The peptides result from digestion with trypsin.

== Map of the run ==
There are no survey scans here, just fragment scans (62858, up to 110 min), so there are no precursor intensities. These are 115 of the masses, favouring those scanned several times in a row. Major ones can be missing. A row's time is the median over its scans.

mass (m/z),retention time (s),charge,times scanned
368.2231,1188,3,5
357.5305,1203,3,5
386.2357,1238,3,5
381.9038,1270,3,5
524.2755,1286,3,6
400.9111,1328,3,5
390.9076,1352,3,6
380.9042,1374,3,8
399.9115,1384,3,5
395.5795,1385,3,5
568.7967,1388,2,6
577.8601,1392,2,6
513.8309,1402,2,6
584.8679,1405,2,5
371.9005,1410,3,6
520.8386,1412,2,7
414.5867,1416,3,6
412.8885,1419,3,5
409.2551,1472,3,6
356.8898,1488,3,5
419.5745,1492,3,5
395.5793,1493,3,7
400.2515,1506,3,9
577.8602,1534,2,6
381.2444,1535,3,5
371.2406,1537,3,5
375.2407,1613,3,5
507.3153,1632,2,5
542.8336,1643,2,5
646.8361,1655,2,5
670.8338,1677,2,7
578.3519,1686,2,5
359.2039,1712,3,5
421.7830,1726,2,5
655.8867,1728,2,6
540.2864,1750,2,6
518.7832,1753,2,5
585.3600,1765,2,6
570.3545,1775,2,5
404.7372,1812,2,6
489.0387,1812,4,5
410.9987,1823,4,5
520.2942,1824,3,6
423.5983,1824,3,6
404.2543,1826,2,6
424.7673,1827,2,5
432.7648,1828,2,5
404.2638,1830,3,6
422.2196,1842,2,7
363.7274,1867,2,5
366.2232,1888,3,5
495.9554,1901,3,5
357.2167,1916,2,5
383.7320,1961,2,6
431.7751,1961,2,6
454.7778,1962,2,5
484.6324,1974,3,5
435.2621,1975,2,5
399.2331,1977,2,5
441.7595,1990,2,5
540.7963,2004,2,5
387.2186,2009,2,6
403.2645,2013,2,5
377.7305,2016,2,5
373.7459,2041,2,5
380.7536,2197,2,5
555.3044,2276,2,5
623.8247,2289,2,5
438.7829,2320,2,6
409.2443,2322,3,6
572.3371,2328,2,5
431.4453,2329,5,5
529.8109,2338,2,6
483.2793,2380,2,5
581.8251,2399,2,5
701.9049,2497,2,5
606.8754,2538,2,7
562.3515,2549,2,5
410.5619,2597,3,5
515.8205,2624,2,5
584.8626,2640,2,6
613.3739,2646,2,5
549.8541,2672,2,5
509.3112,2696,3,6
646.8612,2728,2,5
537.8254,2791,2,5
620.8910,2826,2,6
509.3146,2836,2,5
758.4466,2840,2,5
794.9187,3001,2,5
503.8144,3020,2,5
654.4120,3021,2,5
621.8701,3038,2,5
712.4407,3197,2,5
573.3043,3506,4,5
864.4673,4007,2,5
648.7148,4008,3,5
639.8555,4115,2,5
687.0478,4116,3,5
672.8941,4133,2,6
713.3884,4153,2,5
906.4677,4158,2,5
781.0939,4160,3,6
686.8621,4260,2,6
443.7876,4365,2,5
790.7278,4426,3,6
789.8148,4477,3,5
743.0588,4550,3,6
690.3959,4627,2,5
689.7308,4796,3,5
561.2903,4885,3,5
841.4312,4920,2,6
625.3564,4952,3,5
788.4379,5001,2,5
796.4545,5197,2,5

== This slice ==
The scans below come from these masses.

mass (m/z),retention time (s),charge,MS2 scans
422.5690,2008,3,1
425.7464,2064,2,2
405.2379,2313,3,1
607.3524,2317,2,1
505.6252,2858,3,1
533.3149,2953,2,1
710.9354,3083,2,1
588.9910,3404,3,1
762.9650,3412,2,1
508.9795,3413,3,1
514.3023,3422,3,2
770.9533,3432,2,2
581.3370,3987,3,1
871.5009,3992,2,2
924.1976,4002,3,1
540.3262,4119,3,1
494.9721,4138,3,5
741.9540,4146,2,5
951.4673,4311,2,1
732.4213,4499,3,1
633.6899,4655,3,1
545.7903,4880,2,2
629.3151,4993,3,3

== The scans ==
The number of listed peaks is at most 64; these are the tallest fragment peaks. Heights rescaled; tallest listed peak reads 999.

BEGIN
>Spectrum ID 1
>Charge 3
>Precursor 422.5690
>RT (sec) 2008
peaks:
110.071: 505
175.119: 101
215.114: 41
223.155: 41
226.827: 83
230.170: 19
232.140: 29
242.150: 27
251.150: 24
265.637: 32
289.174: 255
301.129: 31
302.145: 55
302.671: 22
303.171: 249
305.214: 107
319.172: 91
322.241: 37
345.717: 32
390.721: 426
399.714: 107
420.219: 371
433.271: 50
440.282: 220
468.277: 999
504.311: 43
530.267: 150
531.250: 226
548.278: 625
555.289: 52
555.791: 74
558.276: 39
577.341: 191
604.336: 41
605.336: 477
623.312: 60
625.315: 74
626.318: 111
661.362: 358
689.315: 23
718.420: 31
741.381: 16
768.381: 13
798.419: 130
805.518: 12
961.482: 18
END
Peak annotations: 175.119 is y1+ +R | 232.140 is y2+ +G | 319.172 is y3+ +S | 420.219 is y4+ +T | 548.278 is y5+ +Q | 661.362 is y6+ +I | 798.419 is y7+ +H | 399.714 is y7++ | 468.277 is b1+ +[TMTpro]-Y | 605.336 is b2+ +H | 303.171 is b2++ | 718.420 is b3+ +I | 215.114 is y2-NH3+ | 302.145 is y3-NH3+ | 530.267 is y5-H2O+ | 531.250 is y5-NH3+ | 265.637 is y5-H2O++ | 440.282 is a1+ | 577.341 is a2+ | 223.155 is int(HI-CO) | 242.150 is int(IQ) | 251.150 is int(HI) | 110.071 is H immonium | 305.214 is tag ion
Best hit: [TMTpro]-YHIQTSGR (confidence 0.99)

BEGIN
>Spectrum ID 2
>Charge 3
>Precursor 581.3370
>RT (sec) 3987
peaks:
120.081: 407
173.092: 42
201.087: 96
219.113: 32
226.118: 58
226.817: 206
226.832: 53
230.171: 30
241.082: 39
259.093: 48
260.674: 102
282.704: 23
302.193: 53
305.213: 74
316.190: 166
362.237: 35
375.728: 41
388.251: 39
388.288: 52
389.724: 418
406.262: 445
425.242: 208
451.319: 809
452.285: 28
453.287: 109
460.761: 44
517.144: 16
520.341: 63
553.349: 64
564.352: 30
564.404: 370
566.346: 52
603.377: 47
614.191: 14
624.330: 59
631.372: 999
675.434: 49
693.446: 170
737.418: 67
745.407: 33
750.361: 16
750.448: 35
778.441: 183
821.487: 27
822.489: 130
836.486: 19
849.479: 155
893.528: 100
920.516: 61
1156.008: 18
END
Peak annotations: 451.319 is y1+ +K[TMTpro] | 564.404 is y2+ +L | 282.704 is y2++ | 693.446 is y3+ +E | 822.489 is y4+ +E | 893.528 is y5+ +A | 406.262 is b1+ +[TMTpro]-T | 631.372 is b3+ +PQ | 778.441 is b4+ +F | 849.479 is b5+ +A | 920.516 is b6+ +A | 675.434 is y3-H2O+ | 603.377 is a3+ | 750.448 is a4+ | 821.487 is a5+ | 173.092 is int(AE-CO) | 201.087 is int(AE) | 219.113 is int(FA) | 226.118 is int(PQ) | 241.082 is int(EE-H2O) | 259.093 is int(EE) | 120.081 is F immonium | 305.213 is tag ion
Best hit: [TMTpro]-TPQFAAEELK[TMTpro] (confidence 0.99)

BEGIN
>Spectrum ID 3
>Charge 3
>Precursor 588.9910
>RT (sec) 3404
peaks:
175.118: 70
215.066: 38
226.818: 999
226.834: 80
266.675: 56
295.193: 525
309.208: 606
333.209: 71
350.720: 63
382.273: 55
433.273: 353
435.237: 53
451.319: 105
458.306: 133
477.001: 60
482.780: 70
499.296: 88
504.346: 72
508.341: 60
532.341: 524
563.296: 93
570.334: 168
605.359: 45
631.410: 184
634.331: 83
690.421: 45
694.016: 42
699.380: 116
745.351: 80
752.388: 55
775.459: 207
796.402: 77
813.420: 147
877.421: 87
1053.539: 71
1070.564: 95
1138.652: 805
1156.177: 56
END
Peak annotations: 175.118 is y1+ +R | 435.237 is y3+ +LM[Oxidation] | 563.296 is y4+ +Q | 634.331 is y5+ +A | 877.421 is y7+ +NE | 433.273 is b1+ +[TMTpro]-Q | 532.341 is b2+ +V | 631.410 is b3+ +V | 775.459 is b5+ +SG | 499.296 is y4-CH4SO+ | 570.334 is y5-CH4SO+ | 699.380 is y6-CH4SO+ | 813.420 is y7-CH4SO+ | 1070.564 is y10-CH4SO+ | 504.346 is a2+
Best hit: [TMTpro]-QVVSGLNEAQLM[Oxidation]R (confidence 0.99)

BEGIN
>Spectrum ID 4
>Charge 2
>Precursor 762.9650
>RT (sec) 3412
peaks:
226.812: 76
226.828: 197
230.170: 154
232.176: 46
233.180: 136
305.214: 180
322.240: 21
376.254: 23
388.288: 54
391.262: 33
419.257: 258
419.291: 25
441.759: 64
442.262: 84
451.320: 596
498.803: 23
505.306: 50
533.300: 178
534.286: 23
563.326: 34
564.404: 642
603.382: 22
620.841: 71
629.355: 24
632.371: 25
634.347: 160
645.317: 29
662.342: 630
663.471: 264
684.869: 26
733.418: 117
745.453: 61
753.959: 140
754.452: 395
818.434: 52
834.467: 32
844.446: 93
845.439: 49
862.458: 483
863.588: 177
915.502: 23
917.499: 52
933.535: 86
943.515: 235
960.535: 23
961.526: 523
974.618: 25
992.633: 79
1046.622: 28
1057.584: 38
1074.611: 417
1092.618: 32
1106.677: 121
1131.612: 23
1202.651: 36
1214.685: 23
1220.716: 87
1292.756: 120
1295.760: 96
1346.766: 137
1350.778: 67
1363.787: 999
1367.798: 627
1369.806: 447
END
Peak annotations: 451.320 is y1+ +K[TMTpro] | 564.404 is y2+ +L | 663.471 is y3+ +V | 863.588 is y5+ +VT | 992.633 is y6+ +E | 1106.677 is y7+ +N | 419.257 is b1+ +[TMTpro]-N | 533.300 is b2+ +N | 662.342 is b3+ +E | 862.458 is b5+ +VT | 961.526 is b6+ +V | 1074.611 is b7+ +L | 974.618 is y6-H2O+ | 645.317 is b3-NH3+ | 844.446 is b5-H2O+ | 845.439 is b5-NH3+ | 943.515 is b6-H2O+ | 1057.584 is b7-NH3+ | 391.262 is a1+ | 505.306 is a2+ | 634.347 is a3+ | 834.467 is a5+ | 933.535 is a6+ | 1046.622 is a7+ | 753.959 is parent-H2O++ | 754.452 is parent-NH3++ | 305.214 is tag ion
Best hit: [TMTpro]-NNEVTVLK[TMTpro] (confidence 0.99)

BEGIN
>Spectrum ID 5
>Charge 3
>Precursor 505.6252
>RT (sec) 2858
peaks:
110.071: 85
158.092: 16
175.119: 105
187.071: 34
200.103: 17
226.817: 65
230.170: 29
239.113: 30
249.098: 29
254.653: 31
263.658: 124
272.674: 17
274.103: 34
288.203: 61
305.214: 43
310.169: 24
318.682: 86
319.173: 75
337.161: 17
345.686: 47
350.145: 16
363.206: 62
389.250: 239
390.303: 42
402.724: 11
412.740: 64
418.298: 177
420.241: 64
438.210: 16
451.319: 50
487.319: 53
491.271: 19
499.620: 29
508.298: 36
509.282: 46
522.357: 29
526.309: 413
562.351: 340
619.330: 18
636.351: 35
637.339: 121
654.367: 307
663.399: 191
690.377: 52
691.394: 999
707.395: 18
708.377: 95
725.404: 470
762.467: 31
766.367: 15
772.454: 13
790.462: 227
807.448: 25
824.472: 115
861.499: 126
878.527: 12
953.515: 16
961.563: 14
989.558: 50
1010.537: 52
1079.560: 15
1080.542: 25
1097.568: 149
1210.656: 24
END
Peak annotations: 175.119 is y1+ +R | 288.203 is y2+ +L | 389.250 is y3+ +T | 526.309 is y4+ +H | 263.658 is y4++ | 654.367 is y5+ +Q | 725.404 is y6+ +A | 363.206 is y6++ | 824.472 is y7+ +V | 412.740 is y7++ | 953.515 is y8+ +E | 1010.537 is y9+ +G | 1097.568 is y10+ +S | 418.298 is b1+ +[TMTpro]-L | 562.351 is b3+ +SG | 691.394 is b4+ +E | 790.462 is b5+ +V | 861.499 is b6+ +A | 989.558 is b7+ +Q | 158.092 is y1-NH3+ | 508.298 is y4-H2O+ | 509.282 is y4-NH3+ | 254.653 is y4-H2O++ | 636.351 is y5-H2O+ | 637.339 is y5-NH3+ | 318.682 is y5-H2O++ | 319.173 is y5-NH3++ | 707.395 is y6-H2O+ | 708.377 is y6-NH3+ | 807.448 is y7-NH3+ | 1079.560 is y10-H2O+ | 1080.542 is y10-NH3+ | 487.319 is b2-H2O+ | 772.454 is b5-H2O+ | 390.303 is a1+ | 663.399 is a4+ | 762.467 is a5+ | 961.563 is a7+ | 499.620 is parent-H2O+++ | 187.071 is int(GE) | 200.103 is int(AQ) | 239.113 is int(HT) | 274.103 is int(SGE) | 337.161 is int(AQH) | 438.210 is int(AQHT) | 110.071 is H immonium | 305.214 is tag ion
Best hit: [TMTpro]-LSGEVAQHTLR (confidence 0.99)

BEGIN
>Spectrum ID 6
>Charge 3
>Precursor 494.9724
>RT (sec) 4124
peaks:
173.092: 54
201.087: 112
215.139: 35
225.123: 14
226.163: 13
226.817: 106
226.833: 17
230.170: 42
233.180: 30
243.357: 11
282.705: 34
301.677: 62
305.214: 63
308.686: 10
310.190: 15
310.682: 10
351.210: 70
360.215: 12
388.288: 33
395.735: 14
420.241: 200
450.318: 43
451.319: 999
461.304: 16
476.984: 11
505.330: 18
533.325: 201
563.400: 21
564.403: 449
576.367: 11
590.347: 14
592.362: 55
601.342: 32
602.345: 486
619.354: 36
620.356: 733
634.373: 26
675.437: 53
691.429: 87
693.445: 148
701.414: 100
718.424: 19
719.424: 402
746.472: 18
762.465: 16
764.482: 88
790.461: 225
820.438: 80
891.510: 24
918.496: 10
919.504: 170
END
Peak annotations: 451.319 is y1+ +K[TMTpro] | 226.163 is y1++ | 564.403 is y2+ +L | 282.705 is y2++ | 693.445 is y3+ +E | 764.482 is y4+ +A | 420.241 is b1+ +[TMTpro]-D | 533.325 is b2+ +L | 620.356 is b3+ +S | 719.424 is b4+ +V | 790.461 is b5+ +A | 919.504 is b6+ +E | 675.437 is y3-H2O+ | 746.472 is y4-H2O+ | 602.345 is b3-H2O+ | 701.414 is b4-H2O+ | 505.330 is a2+ | 592.362 is a3+ | 691.429 is a4+ | 762.465 is a5+ | 891.510 is a6+ | 173.092 is int(AE-CO) | 201.087 is int(AE) | 305.214 is tag ion
Best hit: [TMTpro]-DLSVAELK[TMTpro] (confidence 0.99)

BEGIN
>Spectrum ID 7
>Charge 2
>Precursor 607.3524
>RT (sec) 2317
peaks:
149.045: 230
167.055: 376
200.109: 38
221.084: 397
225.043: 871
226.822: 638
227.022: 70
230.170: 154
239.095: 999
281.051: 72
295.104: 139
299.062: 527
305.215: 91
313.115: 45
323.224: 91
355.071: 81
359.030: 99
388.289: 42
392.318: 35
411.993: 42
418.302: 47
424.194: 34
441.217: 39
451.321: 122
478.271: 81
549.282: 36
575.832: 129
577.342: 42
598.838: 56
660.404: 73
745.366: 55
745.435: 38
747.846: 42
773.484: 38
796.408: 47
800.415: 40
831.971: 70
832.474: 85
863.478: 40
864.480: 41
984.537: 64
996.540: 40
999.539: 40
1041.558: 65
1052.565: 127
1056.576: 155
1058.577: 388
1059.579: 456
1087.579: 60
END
Peak annotations: 441.217 is y3+ +HER | 796.408 is y6+ +NQL | 418.302 is b1+ +[TMTpro]-L | 660.404 is b3+ +NQ | 773.484 is b4+ +L | 424.194 is y3-NH3+ | 598.838 is parent-NH3++ | 305.215 is tag ion
Best hit: [TMTpro]-LNQLHER (confidence 0.80) or other (confidence 0.20)

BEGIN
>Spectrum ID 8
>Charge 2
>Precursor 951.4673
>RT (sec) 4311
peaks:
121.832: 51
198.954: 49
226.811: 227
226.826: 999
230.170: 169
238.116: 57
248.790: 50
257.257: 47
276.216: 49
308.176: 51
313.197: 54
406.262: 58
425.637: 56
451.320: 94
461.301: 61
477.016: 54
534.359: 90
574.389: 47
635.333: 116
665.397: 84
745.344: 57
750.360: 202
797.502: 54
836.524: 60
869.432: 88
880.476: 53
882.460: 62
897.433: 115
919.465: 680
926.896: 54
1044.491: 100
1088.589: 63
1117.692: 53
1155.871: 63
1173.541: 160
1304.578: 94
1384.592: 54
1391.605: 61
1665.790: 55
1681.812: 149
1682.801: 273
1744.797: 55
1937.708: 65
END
Peak annotations: 451.320 is y1+ +K[TMTpro] | 406.262 is b1+ +[TMTpro]-T | 635.333 is b3+ +ND | 750.360 is b4+ +D | 897.433 is b5+ +F | 1044.491 is b6+ +F | 1173.541 is b7+ +E | 1304.578 is b8+ +M | 534.359 is y2-CH4SO+ | 665.397 is y3-CH4SO+ | 869.432 is a5+ | 919.465 is parent-CH4SO++
Best hit: [TMTpro]-TNDDFFEMM[Oxidation]K[TMTpro] (confidence 0.90) or [TMTpro]-TNDDFFEM[Oxidation]MK[TMTpro] (confidence 0.10)

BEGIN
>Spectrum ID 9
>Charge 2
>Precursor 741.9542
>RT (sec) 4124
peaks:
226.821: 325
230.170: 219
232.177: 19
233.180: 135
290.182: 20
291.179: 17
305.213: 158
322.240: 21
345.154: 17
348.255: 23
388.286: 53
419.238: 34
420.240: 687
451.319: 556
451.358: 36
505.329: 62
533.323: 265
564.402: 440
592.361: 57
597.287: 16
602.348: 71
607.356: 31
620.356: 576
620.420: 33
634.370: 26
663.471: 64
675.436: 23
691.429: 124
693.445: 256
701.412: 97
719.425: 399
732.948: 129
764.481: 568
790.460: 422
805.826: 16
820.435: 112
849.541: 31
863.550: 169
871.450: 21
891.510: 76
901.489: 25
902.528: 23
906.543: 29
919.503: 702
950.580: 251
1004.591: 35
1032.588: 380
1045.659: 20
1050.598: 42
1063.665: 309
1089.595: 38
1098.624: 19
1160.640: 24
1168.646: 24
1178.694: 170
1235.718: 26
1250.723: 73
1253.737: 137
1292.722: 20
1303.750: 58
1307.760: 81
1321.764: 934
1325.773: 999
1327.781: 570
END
Same neutral mass as scan 6, in a different charge state and at about the same time. The peaks in common include scan 6's b3+, b4+, b5+, b6+, y1+, y2+, y3+ and y4+.
Peak annotations: 451.319 is y1+ +K[TMTpro] | 564.402 is y2+ +L | 693.445 is y3+ +E | 764.481 is y4+ +A | 863.550 is y5+ +V | 950.580 is y6+ +S | 1063.665 is y7+ +L | 420.240 is b1+ +[TMTpro]-D | 533.323 is b2+ +L | 620.356 is b3+ +S | 719.425 is b4+ +V | 790.460 is b5+ +A | 919.503 is b6+ +E | 1032.588 is b7+ +L | 675.436 is y3-H2O+ | 1045.659 is y7-H2O+ | 602.348 is b3-H2O+ | 701.412 is b4-H2O+ | 901.489 is b6-H2O+ | 505.329 is a2+ | 592.361 is a3+ | 691.429 is a4+ | 891.510 is a6+ | 1004.591 is a7+ | 732.948 is parent-H2O++ | 305.213 is tag ion
Best hit: [TMTpro]-DLSVAELK[TMTpro] (confidence 0.99)

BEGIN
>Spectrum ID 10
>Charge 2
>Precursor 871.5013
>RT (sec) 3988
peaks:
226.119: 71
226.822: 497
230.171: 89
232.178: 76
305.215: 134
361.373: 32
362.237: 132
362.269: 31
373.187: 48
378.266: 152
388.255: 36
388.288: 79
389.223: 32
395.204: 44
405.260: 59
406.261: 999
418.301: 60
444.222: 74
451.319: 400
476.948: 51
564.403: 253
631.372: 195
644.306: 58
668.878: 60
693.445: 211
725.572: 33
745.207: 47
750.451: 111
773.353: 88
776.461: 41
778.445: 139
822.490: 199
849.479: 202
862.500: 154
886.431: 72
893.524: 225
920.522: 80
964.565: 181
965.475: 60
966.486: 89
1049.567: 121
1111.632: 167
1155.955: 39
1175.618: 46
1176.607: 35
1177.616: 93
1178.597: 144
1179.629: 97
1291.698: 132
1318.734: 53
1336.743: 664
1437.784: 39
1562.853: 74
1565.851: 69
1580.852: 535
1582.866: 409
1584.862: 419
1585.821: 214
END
Same neutral mass as scan 2, at another charge and at about the same time. The peaks in common include scan 2's b4+, b5+, b6+, y1+, y2+, y3+, y4+ and y5+.
Peak annotations: 451.319 is y1+ +K[TMTpro] | 564.403 is y2+ +L | 693.445 is y3+ +E | 822.490 is y4+ +E | 893.524 is y5+ +A | 964.565 is y6+ +A | 1111.632 is y7+ +F | 1336.743 is y9+ +PQ | 668.878 is y9++ | 406.261 is b1+ +[TMTpro]-T | 631.372 is b3+ +PQ | 778.445 is b4+ +F | 849.479 is b5+ +A | 920.522 is b6+ +A | 1049.567 is b7+ +E | 1178.597 is b8+ +E | 1291.698 is b9+ +L | 1318.734 is y9-H2O+ | 378.266 is a1+ | 750.451 is a4+ | 862.500 is parent-H2O++ | 226.119 is int(PQ) | 373.187 is int(PQF) | 444.222 is int(PQFA) | 644.306 is int(PQFAAE) | 305.215 is tag ion
Best hit: [TMTpro]-TPQFAAEELK[TMTpro] (confidence 0.99)

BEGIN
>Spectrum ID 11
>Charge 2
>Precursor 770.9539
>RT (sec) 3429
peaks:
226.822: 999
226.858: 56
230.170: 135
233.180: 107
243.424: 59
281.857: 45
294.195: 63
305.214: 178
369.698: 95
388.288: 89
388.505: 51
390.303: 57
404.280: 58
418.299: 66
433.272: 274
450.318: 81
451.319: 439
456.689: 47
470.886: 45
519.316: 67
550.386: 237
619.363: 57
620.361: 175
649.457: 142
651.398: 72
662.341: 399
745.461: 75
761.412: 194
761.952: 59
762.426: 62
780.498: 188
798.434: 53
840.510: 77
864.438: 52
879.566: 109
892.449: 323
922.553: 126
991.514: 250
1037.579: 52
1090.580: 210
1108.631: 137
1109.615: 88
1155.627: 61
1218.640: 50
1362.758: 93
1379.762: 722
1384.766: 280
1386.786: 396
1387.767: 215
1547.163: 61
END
Peak annotations: 451.319 is y1+ +K[TMTpro] | 550.386 is y2+ +V | 649.457 is y3+ +V | 780.498 is y4+ +M | 879.566 is y5+ +V | 1108.631 is y7+ +ND | 433.272 is b1+ +[TMTpro]-Q | 662.341 is b3+ +ND | 761.412 is b4+ +V | 892.449 is b5+ +M | 991.514 is b6+ +V | 1090.580 is b7+ +V | 519.316 is a2+ | 761.952 is parent-H2O++ | 305.214 is tag ion
Best hit: [TMTpro]-QNDVMVVK[TMTpro] (confidence 0.99)

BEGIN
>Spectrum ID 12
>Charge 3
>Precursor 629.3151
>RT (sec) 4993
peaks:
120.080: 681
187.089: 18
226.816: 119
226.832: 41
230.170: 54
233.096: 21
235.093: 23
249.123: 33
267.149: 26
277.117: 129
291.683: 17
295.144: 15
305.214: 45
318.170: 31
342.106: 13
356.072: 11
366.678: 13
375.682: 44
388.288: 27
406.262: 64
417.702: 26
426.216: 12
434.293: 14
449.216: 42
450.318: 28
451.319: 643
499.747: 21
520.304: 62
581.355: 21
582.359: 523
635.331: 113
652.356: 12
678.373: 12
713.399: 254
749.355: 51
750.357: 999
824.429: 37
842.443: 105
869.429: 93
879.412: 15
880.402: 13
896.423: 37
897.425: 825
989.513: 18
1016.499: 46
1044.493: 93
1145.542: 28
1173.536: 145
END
Relative to scan 8, this peptide measures about 16.00 Da lighter. Recurring here: that scan's b1+, b3+, b4+, b5+, b6+, b7+ and y1+.
Peak annotations: 451.319 is y1+ +K[TMTpro] | 582.359 is y2+ +M | 291.683 is y2++ | 713.399 is y3+ +M | 842.443 is y4+ +E | 989.513 is y5+ +F | 406.262 is b1+ +[TMTpro]-T | 520.304 is b2+ +N | 635.331 is b3+ +D | 750.357 is b4+ +D | 897.425 is b5+ +F | 1044.493 is b6+ +F | 1173.536 is b7+ +E | 434.293 is y1-NH3+ | 824.429 is y4-H2O+ | 879.412 is b5-H2O+ | 880.402 is b5-NH3+ | 869.429 is a5+ | 1016.499 is a6+ | 1145.542 is a7+ | 249.123 is int(FE-CO) | 267.149 is int(FF-CO) | 277.117 is int(FE) | 295.144 is int(FF) | 120.080 is F immonium | 305.214 is tag ion
Best hit: [TMTpro]-TNDDFFEMMK[TMTpro] (confidence 0.99)

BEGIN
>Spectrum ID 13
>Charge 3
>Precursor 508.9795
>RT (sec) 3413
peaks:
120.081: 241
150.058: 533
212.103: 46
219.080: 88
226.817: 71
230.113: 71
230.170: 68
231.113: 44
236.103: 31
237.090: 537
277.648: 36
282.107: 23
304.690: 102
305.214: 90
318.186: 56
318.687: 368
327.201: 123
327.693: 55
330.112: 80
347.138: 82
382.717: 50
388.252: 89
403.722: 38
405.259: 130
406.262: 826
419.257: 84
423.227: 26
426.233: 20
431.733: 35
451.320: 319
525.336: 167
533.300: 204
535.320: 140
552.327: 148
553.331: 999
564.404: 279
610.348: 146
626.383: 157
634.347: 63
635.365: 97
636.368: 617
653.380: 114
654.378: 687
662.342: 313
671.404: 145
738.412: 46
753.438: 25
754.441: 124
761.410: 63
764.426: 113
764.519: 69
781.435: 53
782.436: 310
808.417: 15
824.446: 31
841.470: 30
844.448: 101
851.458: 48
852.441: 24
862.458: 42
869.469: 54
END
The same neutral mass as scan 4, in a different charge state and at about the same time. The peaks in common include scan 4's b1+, b2+, b3+, b5+, y1+ and y2+.
Peak annotations: 451.320 is y1+ +K[TMTpro] | 564.404 is y2+ +L | 764.519 is y4+ +TV | 419.257 is b1+ +[TMTpro]-N | 533.300 is b2+ +N | 662.342 is b3+ +E | 761.410 is b4+ +V | 862.458 is b5+ +T | 844.448 is b5-H2O+ | 634.347 is a3+ | 305.214 is tag ion
Best hit: [TMTpro]-NNEVTVLK[TMTpro] (confidence 0.99)

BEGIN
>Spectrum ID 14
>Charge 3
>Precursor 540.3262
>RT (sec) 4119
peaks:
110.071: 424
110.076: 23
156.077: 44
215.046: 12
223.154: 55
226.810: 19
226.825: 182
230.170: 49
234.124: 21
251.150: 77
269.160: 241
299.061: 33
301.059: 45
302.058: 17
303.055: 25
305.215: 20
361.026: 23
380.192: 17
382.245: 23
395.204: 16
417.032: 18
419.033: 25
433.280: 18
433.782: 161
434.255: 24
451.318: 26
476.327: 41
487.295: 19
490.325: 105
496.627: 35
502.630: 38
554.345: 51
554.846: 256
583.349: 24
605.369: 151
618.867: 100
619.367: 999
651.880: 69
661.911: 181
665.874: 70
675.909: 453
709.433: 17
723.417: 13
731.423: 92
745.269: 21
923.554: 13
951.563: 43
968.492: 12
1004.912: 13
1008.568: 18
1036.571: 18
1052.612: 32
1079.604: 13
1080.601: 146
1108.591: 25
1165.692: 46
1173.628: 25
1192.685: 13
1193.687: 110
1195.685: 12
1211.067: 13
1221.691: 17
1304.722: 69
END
Peak annotations: 269.160 is y2+ +HI | 382.245 is y3+ +L | 434.255 is b1+ +[TMTpro]-E | 433.782 is b2++ +K[TMTpro] | 490.325 is b3++ +L | 554.846 is b4++ +Q[Deamidated] | 619.367 is b5++ +E | 675.909 is b6++ +L | 251.150 is y2-H2O+ | 380.192 is int(ELH) | 110.071 is H immonium | 305.215 is tag ion
Best hit: [TMTpro]-EK[TMTpro]LQ[Deamidated]ELHI (confidence 0.98)

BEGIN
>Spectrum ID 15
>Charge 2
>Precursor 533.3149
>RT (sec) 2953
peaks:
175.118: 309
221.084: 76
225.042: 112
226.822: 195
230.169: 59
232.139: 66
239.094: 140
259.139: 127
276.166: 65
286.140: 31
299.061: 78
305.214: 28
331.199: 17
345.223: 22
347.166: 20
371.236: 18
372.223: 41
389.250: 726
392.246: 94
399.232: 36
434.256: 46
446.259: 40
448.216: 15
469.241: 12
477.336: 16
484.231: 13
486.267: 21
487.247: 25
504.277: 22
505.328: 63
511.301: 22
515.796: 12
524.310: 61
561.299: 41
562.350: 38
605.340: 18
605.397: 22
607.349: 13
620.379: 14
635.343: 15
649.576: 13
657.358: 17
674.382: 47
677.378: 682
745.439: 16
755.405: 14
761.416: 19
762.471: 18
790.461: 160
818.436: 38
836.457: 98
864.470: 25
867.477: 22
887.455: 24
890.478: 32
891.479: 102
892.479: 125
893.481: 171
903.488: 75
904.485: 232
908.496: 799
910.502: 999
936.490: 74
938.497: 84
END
Peak annotations: 175.118 is y1+ +R | 276.166 is y2+ +T | 389.250 is y3+ +I | 504.277 is y4+ +D | 561.299 is y5+ +G | 674.382 is y6+ +L | 392.246 is b1+ +[TMTpro]-S | 505.328 is b2+ +L | 562.350 is b3+ +G | 677.378 is b4+ +D | 790.461 is b5+ +I | 259.139 is y2-NH3+ | 371.236 is y3-H2O+ | 372.223 is y3-NH3+ | 486.267 is y4-H2O+ | 487.247 is y4-NH3+ | 657.358 is y6-NH3+ | 477.336 is a2+ | 762.471 is a5+ | 524.310 is parent-H2O++ | 286.140 is int(LGD) | 305.214 is tag ion
Best hit: [TMTpro]-SLGDITR (confidence 0.99)

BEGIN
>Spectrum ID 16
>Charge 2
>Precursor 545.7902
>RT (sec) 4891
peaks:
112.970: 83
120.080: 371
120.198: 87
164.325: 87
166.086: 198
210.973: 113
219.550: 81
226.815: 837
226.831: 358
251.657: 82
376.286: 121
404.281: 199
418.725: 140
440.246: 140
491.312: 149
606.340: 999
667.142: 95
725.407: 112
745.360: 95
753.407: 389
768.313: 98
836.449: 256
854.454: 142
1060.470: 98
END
Peak annotations: 166.086 is y1+ +F | 404.281 is b1+ +[TMTpro]-V | 491.312 is b2+ +S | 606.340 is b3+ +D | 753.407 is b4+ +F | 854.454 is b5+ +T | 836.449 is b5-H2O+ | 376.286 is a1+ | 725.407 is a4+ | 120.080 is F immonium
Best hit: [TMTpro]-VSDFTAF (confidence 0.99)

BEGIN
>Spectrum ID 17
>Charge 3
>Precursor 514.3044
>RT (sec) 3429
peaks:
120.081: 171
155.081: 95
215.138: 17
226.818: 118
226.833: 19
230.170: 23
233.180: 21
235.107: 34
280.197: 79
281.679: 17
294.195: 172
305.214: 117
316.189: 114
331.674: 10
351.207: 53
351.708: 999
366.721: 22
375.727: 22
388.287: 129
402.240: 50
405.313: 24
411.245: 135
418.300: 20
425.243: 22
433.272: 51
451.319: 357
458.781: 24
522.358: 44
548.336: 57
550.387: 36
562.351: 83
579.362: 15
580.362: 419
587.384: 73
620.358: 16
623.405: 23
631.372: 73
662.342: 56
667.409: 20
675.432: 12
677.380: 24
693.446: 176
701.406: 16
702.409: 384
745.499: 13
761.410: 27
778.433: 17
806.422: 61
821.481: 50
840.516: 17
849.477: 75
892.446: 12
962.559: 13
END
Same neutral mass as scan 11, in a different charge state and at about the same time. The peaks in common include that scan's b1+, b3+, b4+, b5+, y1+ and y2+.
Peak annotations: 451.319 is y1+ +K[TMTpro] | 550.387 is y2+ +V | 433.272 is b1+ +[TMTpro]-Q | 662.342 is b3+ +ND | 761.410 is b4+ +V | 892.446 is b5+ +M | 305.214 is tag ion
Best hit: [TMTpro]-QNDVMVVK[TMTpro] (confidence 0.90)

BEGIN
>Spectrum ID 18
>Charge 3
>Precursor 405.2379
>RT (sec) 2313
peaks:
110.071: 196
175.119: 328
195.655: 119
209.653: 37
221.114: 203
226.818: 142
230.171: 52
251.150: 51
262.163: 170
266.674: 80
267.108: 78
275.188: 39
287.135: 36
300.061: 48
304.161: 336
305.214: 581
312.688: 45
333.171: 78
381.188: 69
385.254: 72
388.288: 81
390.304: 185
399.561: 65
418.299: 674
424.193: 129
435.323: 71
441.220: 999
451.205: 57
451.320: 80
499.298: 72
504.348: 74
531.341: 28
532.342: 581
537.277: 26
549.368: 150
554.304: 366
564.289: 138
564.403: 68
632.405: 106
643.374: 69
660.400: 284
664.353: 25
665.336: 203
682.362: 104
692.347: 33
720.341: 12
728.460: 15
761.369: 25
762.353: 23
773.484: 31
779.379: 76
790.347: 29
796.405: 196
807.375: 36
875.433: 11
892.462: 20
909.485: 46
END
Peak annotations: 175.119 is y1+ +R | 304.161 is y2+ +E | 441.220 is y3+ +H | 221.114 is y3++ | 554.304 is y4+ +L | 682.362 is y5+ +Q | 796.405 is y6+ +N | 418.299 is b1+ +[TMTpro]-L | 532.342 is b2+ +N | 660.400 is b3+ +Q | 773.484 is b4+ +L | 287.135 is y2-NH3+ | 424.193 is y3-NH3+ | 537.277 is y4-NH3+ | 664.353 is y5-H2O+ | 665.336 is y5-NH3+ | 333.171 is y5-NH3++ | 779.379 is y6-NH3+ | 643.374 is b3-NH3+ | 390.304 is a1+ | 504.348 is a2+ | 632.405 is a3+ | 399.561 is parent-NH3+++ | 251.150 is int(LH) | 267.108 is int(HE) | 110.071 is H immonium | 305.214 is tag ion
Best hit: [TMTpro]-LNQLHER (confidence 0.99)

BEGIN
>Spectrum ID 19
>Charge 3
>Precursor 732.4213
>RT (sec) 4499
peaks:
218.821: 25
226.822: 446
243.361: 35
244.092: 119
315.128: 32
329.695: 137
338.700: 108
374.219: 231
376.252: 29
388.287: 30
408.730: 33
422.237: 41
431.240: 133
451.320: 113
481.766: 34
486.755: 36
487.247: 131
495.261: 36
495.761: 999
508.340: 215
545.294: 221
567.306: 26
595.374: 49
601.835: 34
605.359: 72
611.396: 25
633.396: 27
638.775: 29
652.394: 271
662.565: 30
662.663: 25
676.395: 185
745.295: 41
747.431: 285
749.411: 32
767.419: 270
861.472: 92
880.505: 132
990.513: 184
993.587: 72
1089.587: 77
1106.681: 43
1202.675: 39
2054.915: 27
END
Peak annotations: 451.320 is y1+ +K[TMTpro] | 508.340 is y2+ +G | 595.374 is y3+ +S | 652.394 is y4+ +G | 767.419 is y5+ +D | 880.505 is y6+ +L | 993.587 is y7+ +L | 1106.681 is y8+ +L | 376.252 is b1+ +[TMTpro]-A | 605.359 is b4+ +AGT | 676.395 is b5+ +A | 747.431 is b6+ +A | 861.472 is b7+ +N | 990.513 is b8+ +E | 1089.587 is b9+ +V | 1202.675 is b10+ +L | 749.411 is y5-H2O+ | 244.092 is int(NE) | 315.128 is int(ANE)
Best hit: [TMTpro]-AAGTAANEVLLLDGSGK[TMTpro] (confidence 0.99)

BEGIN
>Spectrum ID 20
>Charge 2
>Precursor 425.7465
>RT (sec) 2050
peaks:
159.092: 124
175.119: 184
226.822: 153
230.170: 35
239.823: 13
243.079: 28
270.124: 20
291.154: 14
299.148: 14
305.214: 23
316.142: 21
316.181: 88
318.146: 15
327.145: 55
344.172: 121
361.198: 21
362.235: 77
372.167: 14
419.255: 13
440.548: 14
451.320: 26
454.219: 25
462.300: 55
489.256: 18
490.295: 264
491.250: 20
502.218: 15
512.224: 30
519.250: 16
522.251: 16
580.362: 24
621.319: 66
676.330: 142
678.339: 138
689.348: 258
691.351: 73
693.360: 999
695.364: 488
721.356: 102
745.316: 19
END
Peak annotations: none
Best hit: none found

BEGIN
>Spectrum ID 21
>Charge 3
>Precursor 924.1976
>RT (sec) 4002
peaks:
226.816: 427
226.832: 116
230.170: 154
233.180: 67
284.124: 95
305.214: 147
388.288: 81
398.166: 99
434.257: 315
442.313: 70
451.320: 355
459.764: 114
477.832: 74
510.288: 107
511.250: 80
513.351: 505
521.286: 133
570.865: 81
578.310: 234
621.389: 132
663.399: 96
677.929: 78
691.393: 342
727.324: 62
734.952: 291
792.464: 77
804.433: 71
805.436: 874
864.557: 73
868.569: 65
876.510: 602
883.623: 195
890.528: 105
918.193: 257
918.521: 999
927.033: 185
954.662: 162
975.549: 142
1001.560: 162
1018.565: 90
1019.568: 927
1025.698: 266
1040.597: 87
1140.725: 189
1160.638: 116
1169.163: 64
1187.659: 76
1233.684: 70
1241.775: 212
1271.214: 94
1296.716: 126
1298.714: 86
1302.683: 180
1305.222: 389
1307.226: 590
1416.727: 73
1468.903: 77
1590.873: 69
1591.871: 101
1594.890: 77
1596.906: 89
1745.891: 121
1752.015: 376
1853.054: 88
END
Peak annotations: 451.320 is y1+ +K[TMTpro] | 883.623 is y2+ +K[TMTpro] | 442.313 is y2++ | 954.662 is y3+ +A | 477.832 is y3++ | 1025.698 is y4+ +A | 513.351 is y4++ | 1140.725 is y5+ +D | 570.865 is y5++ | 1241.775 is y6+ +T | 621.389 is y6++ | 677.929 is y7++ +L | 1468.903 is y8+ +N | 734.952 is y8++ | 792.464 is y9++ +D | 1752.015 is y11+ +PA | 876.510 is y11++ | 1853.054 is y12+ +T | 927.033 is y12++ | 1040.597 is y14++ +NI | 1169.163 is y17++ +SGL | 434.257 is b1+ +[TMTpro]-E | 521.286 is b2+ +S | 578.310 is b3+ +G | 691.393 is b4+ +L | 805.436 is b5+ +N | 918.521 is b6+ +I | 1019.568 is b7+ +T | 1187.659 is b9+ +PA | 1302.683 is b10+ +D | 1416.727 is b11+ +N | 1745.891 is b14+ +LTD | 1160.638 is b17++ +AAK[TMTpro] | 1001.560 is b7-H2O+ | 663.399 is a4+ | 890.528 is a6+ | 918.193 is parent-H2O+++ | 284.124 is int(PAD) | 398.166 is int(PADN) | 511.250 is int(PADNL) | 305.214 is tag ion
Best hit: [TMTpro]-ESGLNITPADNLTDAAK[TMTpro]K[TMTpro] (confidence 0.99)

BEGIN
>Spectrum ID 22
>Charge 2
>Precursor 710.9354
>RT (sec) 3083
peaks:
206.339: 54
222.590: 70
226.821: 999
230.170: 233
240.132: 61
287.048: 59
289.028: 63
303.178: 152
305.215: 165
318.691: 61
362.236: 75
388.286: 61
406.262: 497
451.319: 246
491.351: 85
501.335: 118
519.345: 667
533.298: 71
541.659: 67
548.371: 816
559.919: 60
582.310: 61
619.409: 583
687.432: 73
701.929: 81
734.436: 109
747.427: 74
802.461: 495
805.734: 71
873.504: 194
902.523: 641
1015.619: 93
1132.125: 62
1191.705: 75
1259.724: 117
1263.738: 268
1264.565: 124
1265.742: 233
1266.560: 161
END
Peak annotations: 451.319 is y1+ +K[TMTpro] | 548.371 is y2+ +P | 619.409 is y3+ +A | 734.436 is y4+ +D | 902.523 is y6+ +PA | 406.262 is b1+ +[TMTpro]-T | 519.345 is b2+ +L | 687.432 is b4+ +PA | 802.461 is b5+ +D | 873.504 is b6+ +A | 501.335 is b2-H2O+ | 491.351 is a2+ | 701.929 is parent-H2O++ | 305.215 is tag ion
Best hit: [TMTpro]-TLPADAPK[TMTpro] (confidence 0.99)

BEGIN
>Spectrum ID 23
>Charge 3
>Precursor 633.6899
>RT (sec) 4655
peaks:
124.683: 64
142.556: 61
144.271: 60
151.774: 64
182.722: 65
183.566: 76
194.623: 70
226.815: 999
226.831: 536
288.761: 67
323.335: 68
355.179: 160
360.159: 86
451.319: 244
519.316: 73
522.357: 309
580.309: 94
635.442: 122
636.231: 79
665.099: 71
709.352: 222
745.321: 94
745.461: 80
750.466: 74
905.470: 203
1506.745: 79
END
Peak annotations: 451.319 is y1+ +K[TMTpro] | 522.357 is y2+ +A | 635.442 is y3+ +L | 750.466 is y4+ +D | 580.309 is b2+ +[TMTpro]-M[Oxidation]Q | 709.352 is b3+ +E | 905.470 is b5+ +PV | 360.159 is int(LMD)
Best hit: [TMTpro]-M[Oxidation]QEPVLMDLAK[TMTpro] (confidence 0.99)

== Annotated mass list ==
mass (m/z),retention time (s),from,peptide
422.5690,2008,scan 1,[TMTpro]-YHIQTSGR
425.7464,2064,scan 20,not assigned
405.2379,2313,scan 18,[TMTpro]-LNQLHER
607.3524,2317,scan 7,[TMTpro]-LNQLHER (uncertain)
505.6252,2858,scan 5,[TMTpro]-LSGEVAQHTLR
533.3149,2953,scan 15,[TMTpro]-SLGDITR
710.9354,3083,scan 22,[TMTpro]-TLPADAPK[TMTpro]
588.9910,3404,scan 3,[TMTpro]-QVVSGLNEAQLM[Oxidation]R
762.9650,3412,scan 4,[TMTpro]-NNEVTVLK[TMTpro]
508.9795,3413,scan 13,[TMTpro]-NNEVTVLK[TMTpro]
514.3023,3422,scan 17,[TMTpro]-QNDVMVVK[TMTpro]
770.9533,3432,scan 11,[TMTpro]-QNDVMVVK[TMTpro]
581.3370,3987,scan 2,[TMTpro]-TPQFAAEELK[TMTpro]
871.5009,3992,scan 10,[TMTpro]-TPQFAAEELK[TMTpro]
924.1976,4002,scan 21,[TMTpro]-ESGLNITPADNLTDAAK[TMTpro]K[TMTpro]
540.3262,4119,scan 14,[TMTpro]-EK[TMTpro]LQ[Deamidated]ELHI
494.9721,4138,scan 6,[TMTpro]-DLSVAELK[TMTpro]
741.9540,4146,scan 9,[TMTpro]-DLSVAELK[TMTpro]
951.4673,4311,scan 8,[TMTpro]-TNDDFFEMM[Oxidation]K[TMTpro] (site uncertain)
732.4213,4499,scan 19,[TMTpro]-AAGTAANEVLLLDGSGK[TMTpro]
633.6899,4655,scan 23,[TMTpro]-M[Oxidation]QEPVLMDLAK[TMTpro]
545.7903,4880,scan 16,[TMTpro]-VSDFTAF
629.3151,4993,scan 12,[TMTpro]-TNDDFFEMMK[TMTpro]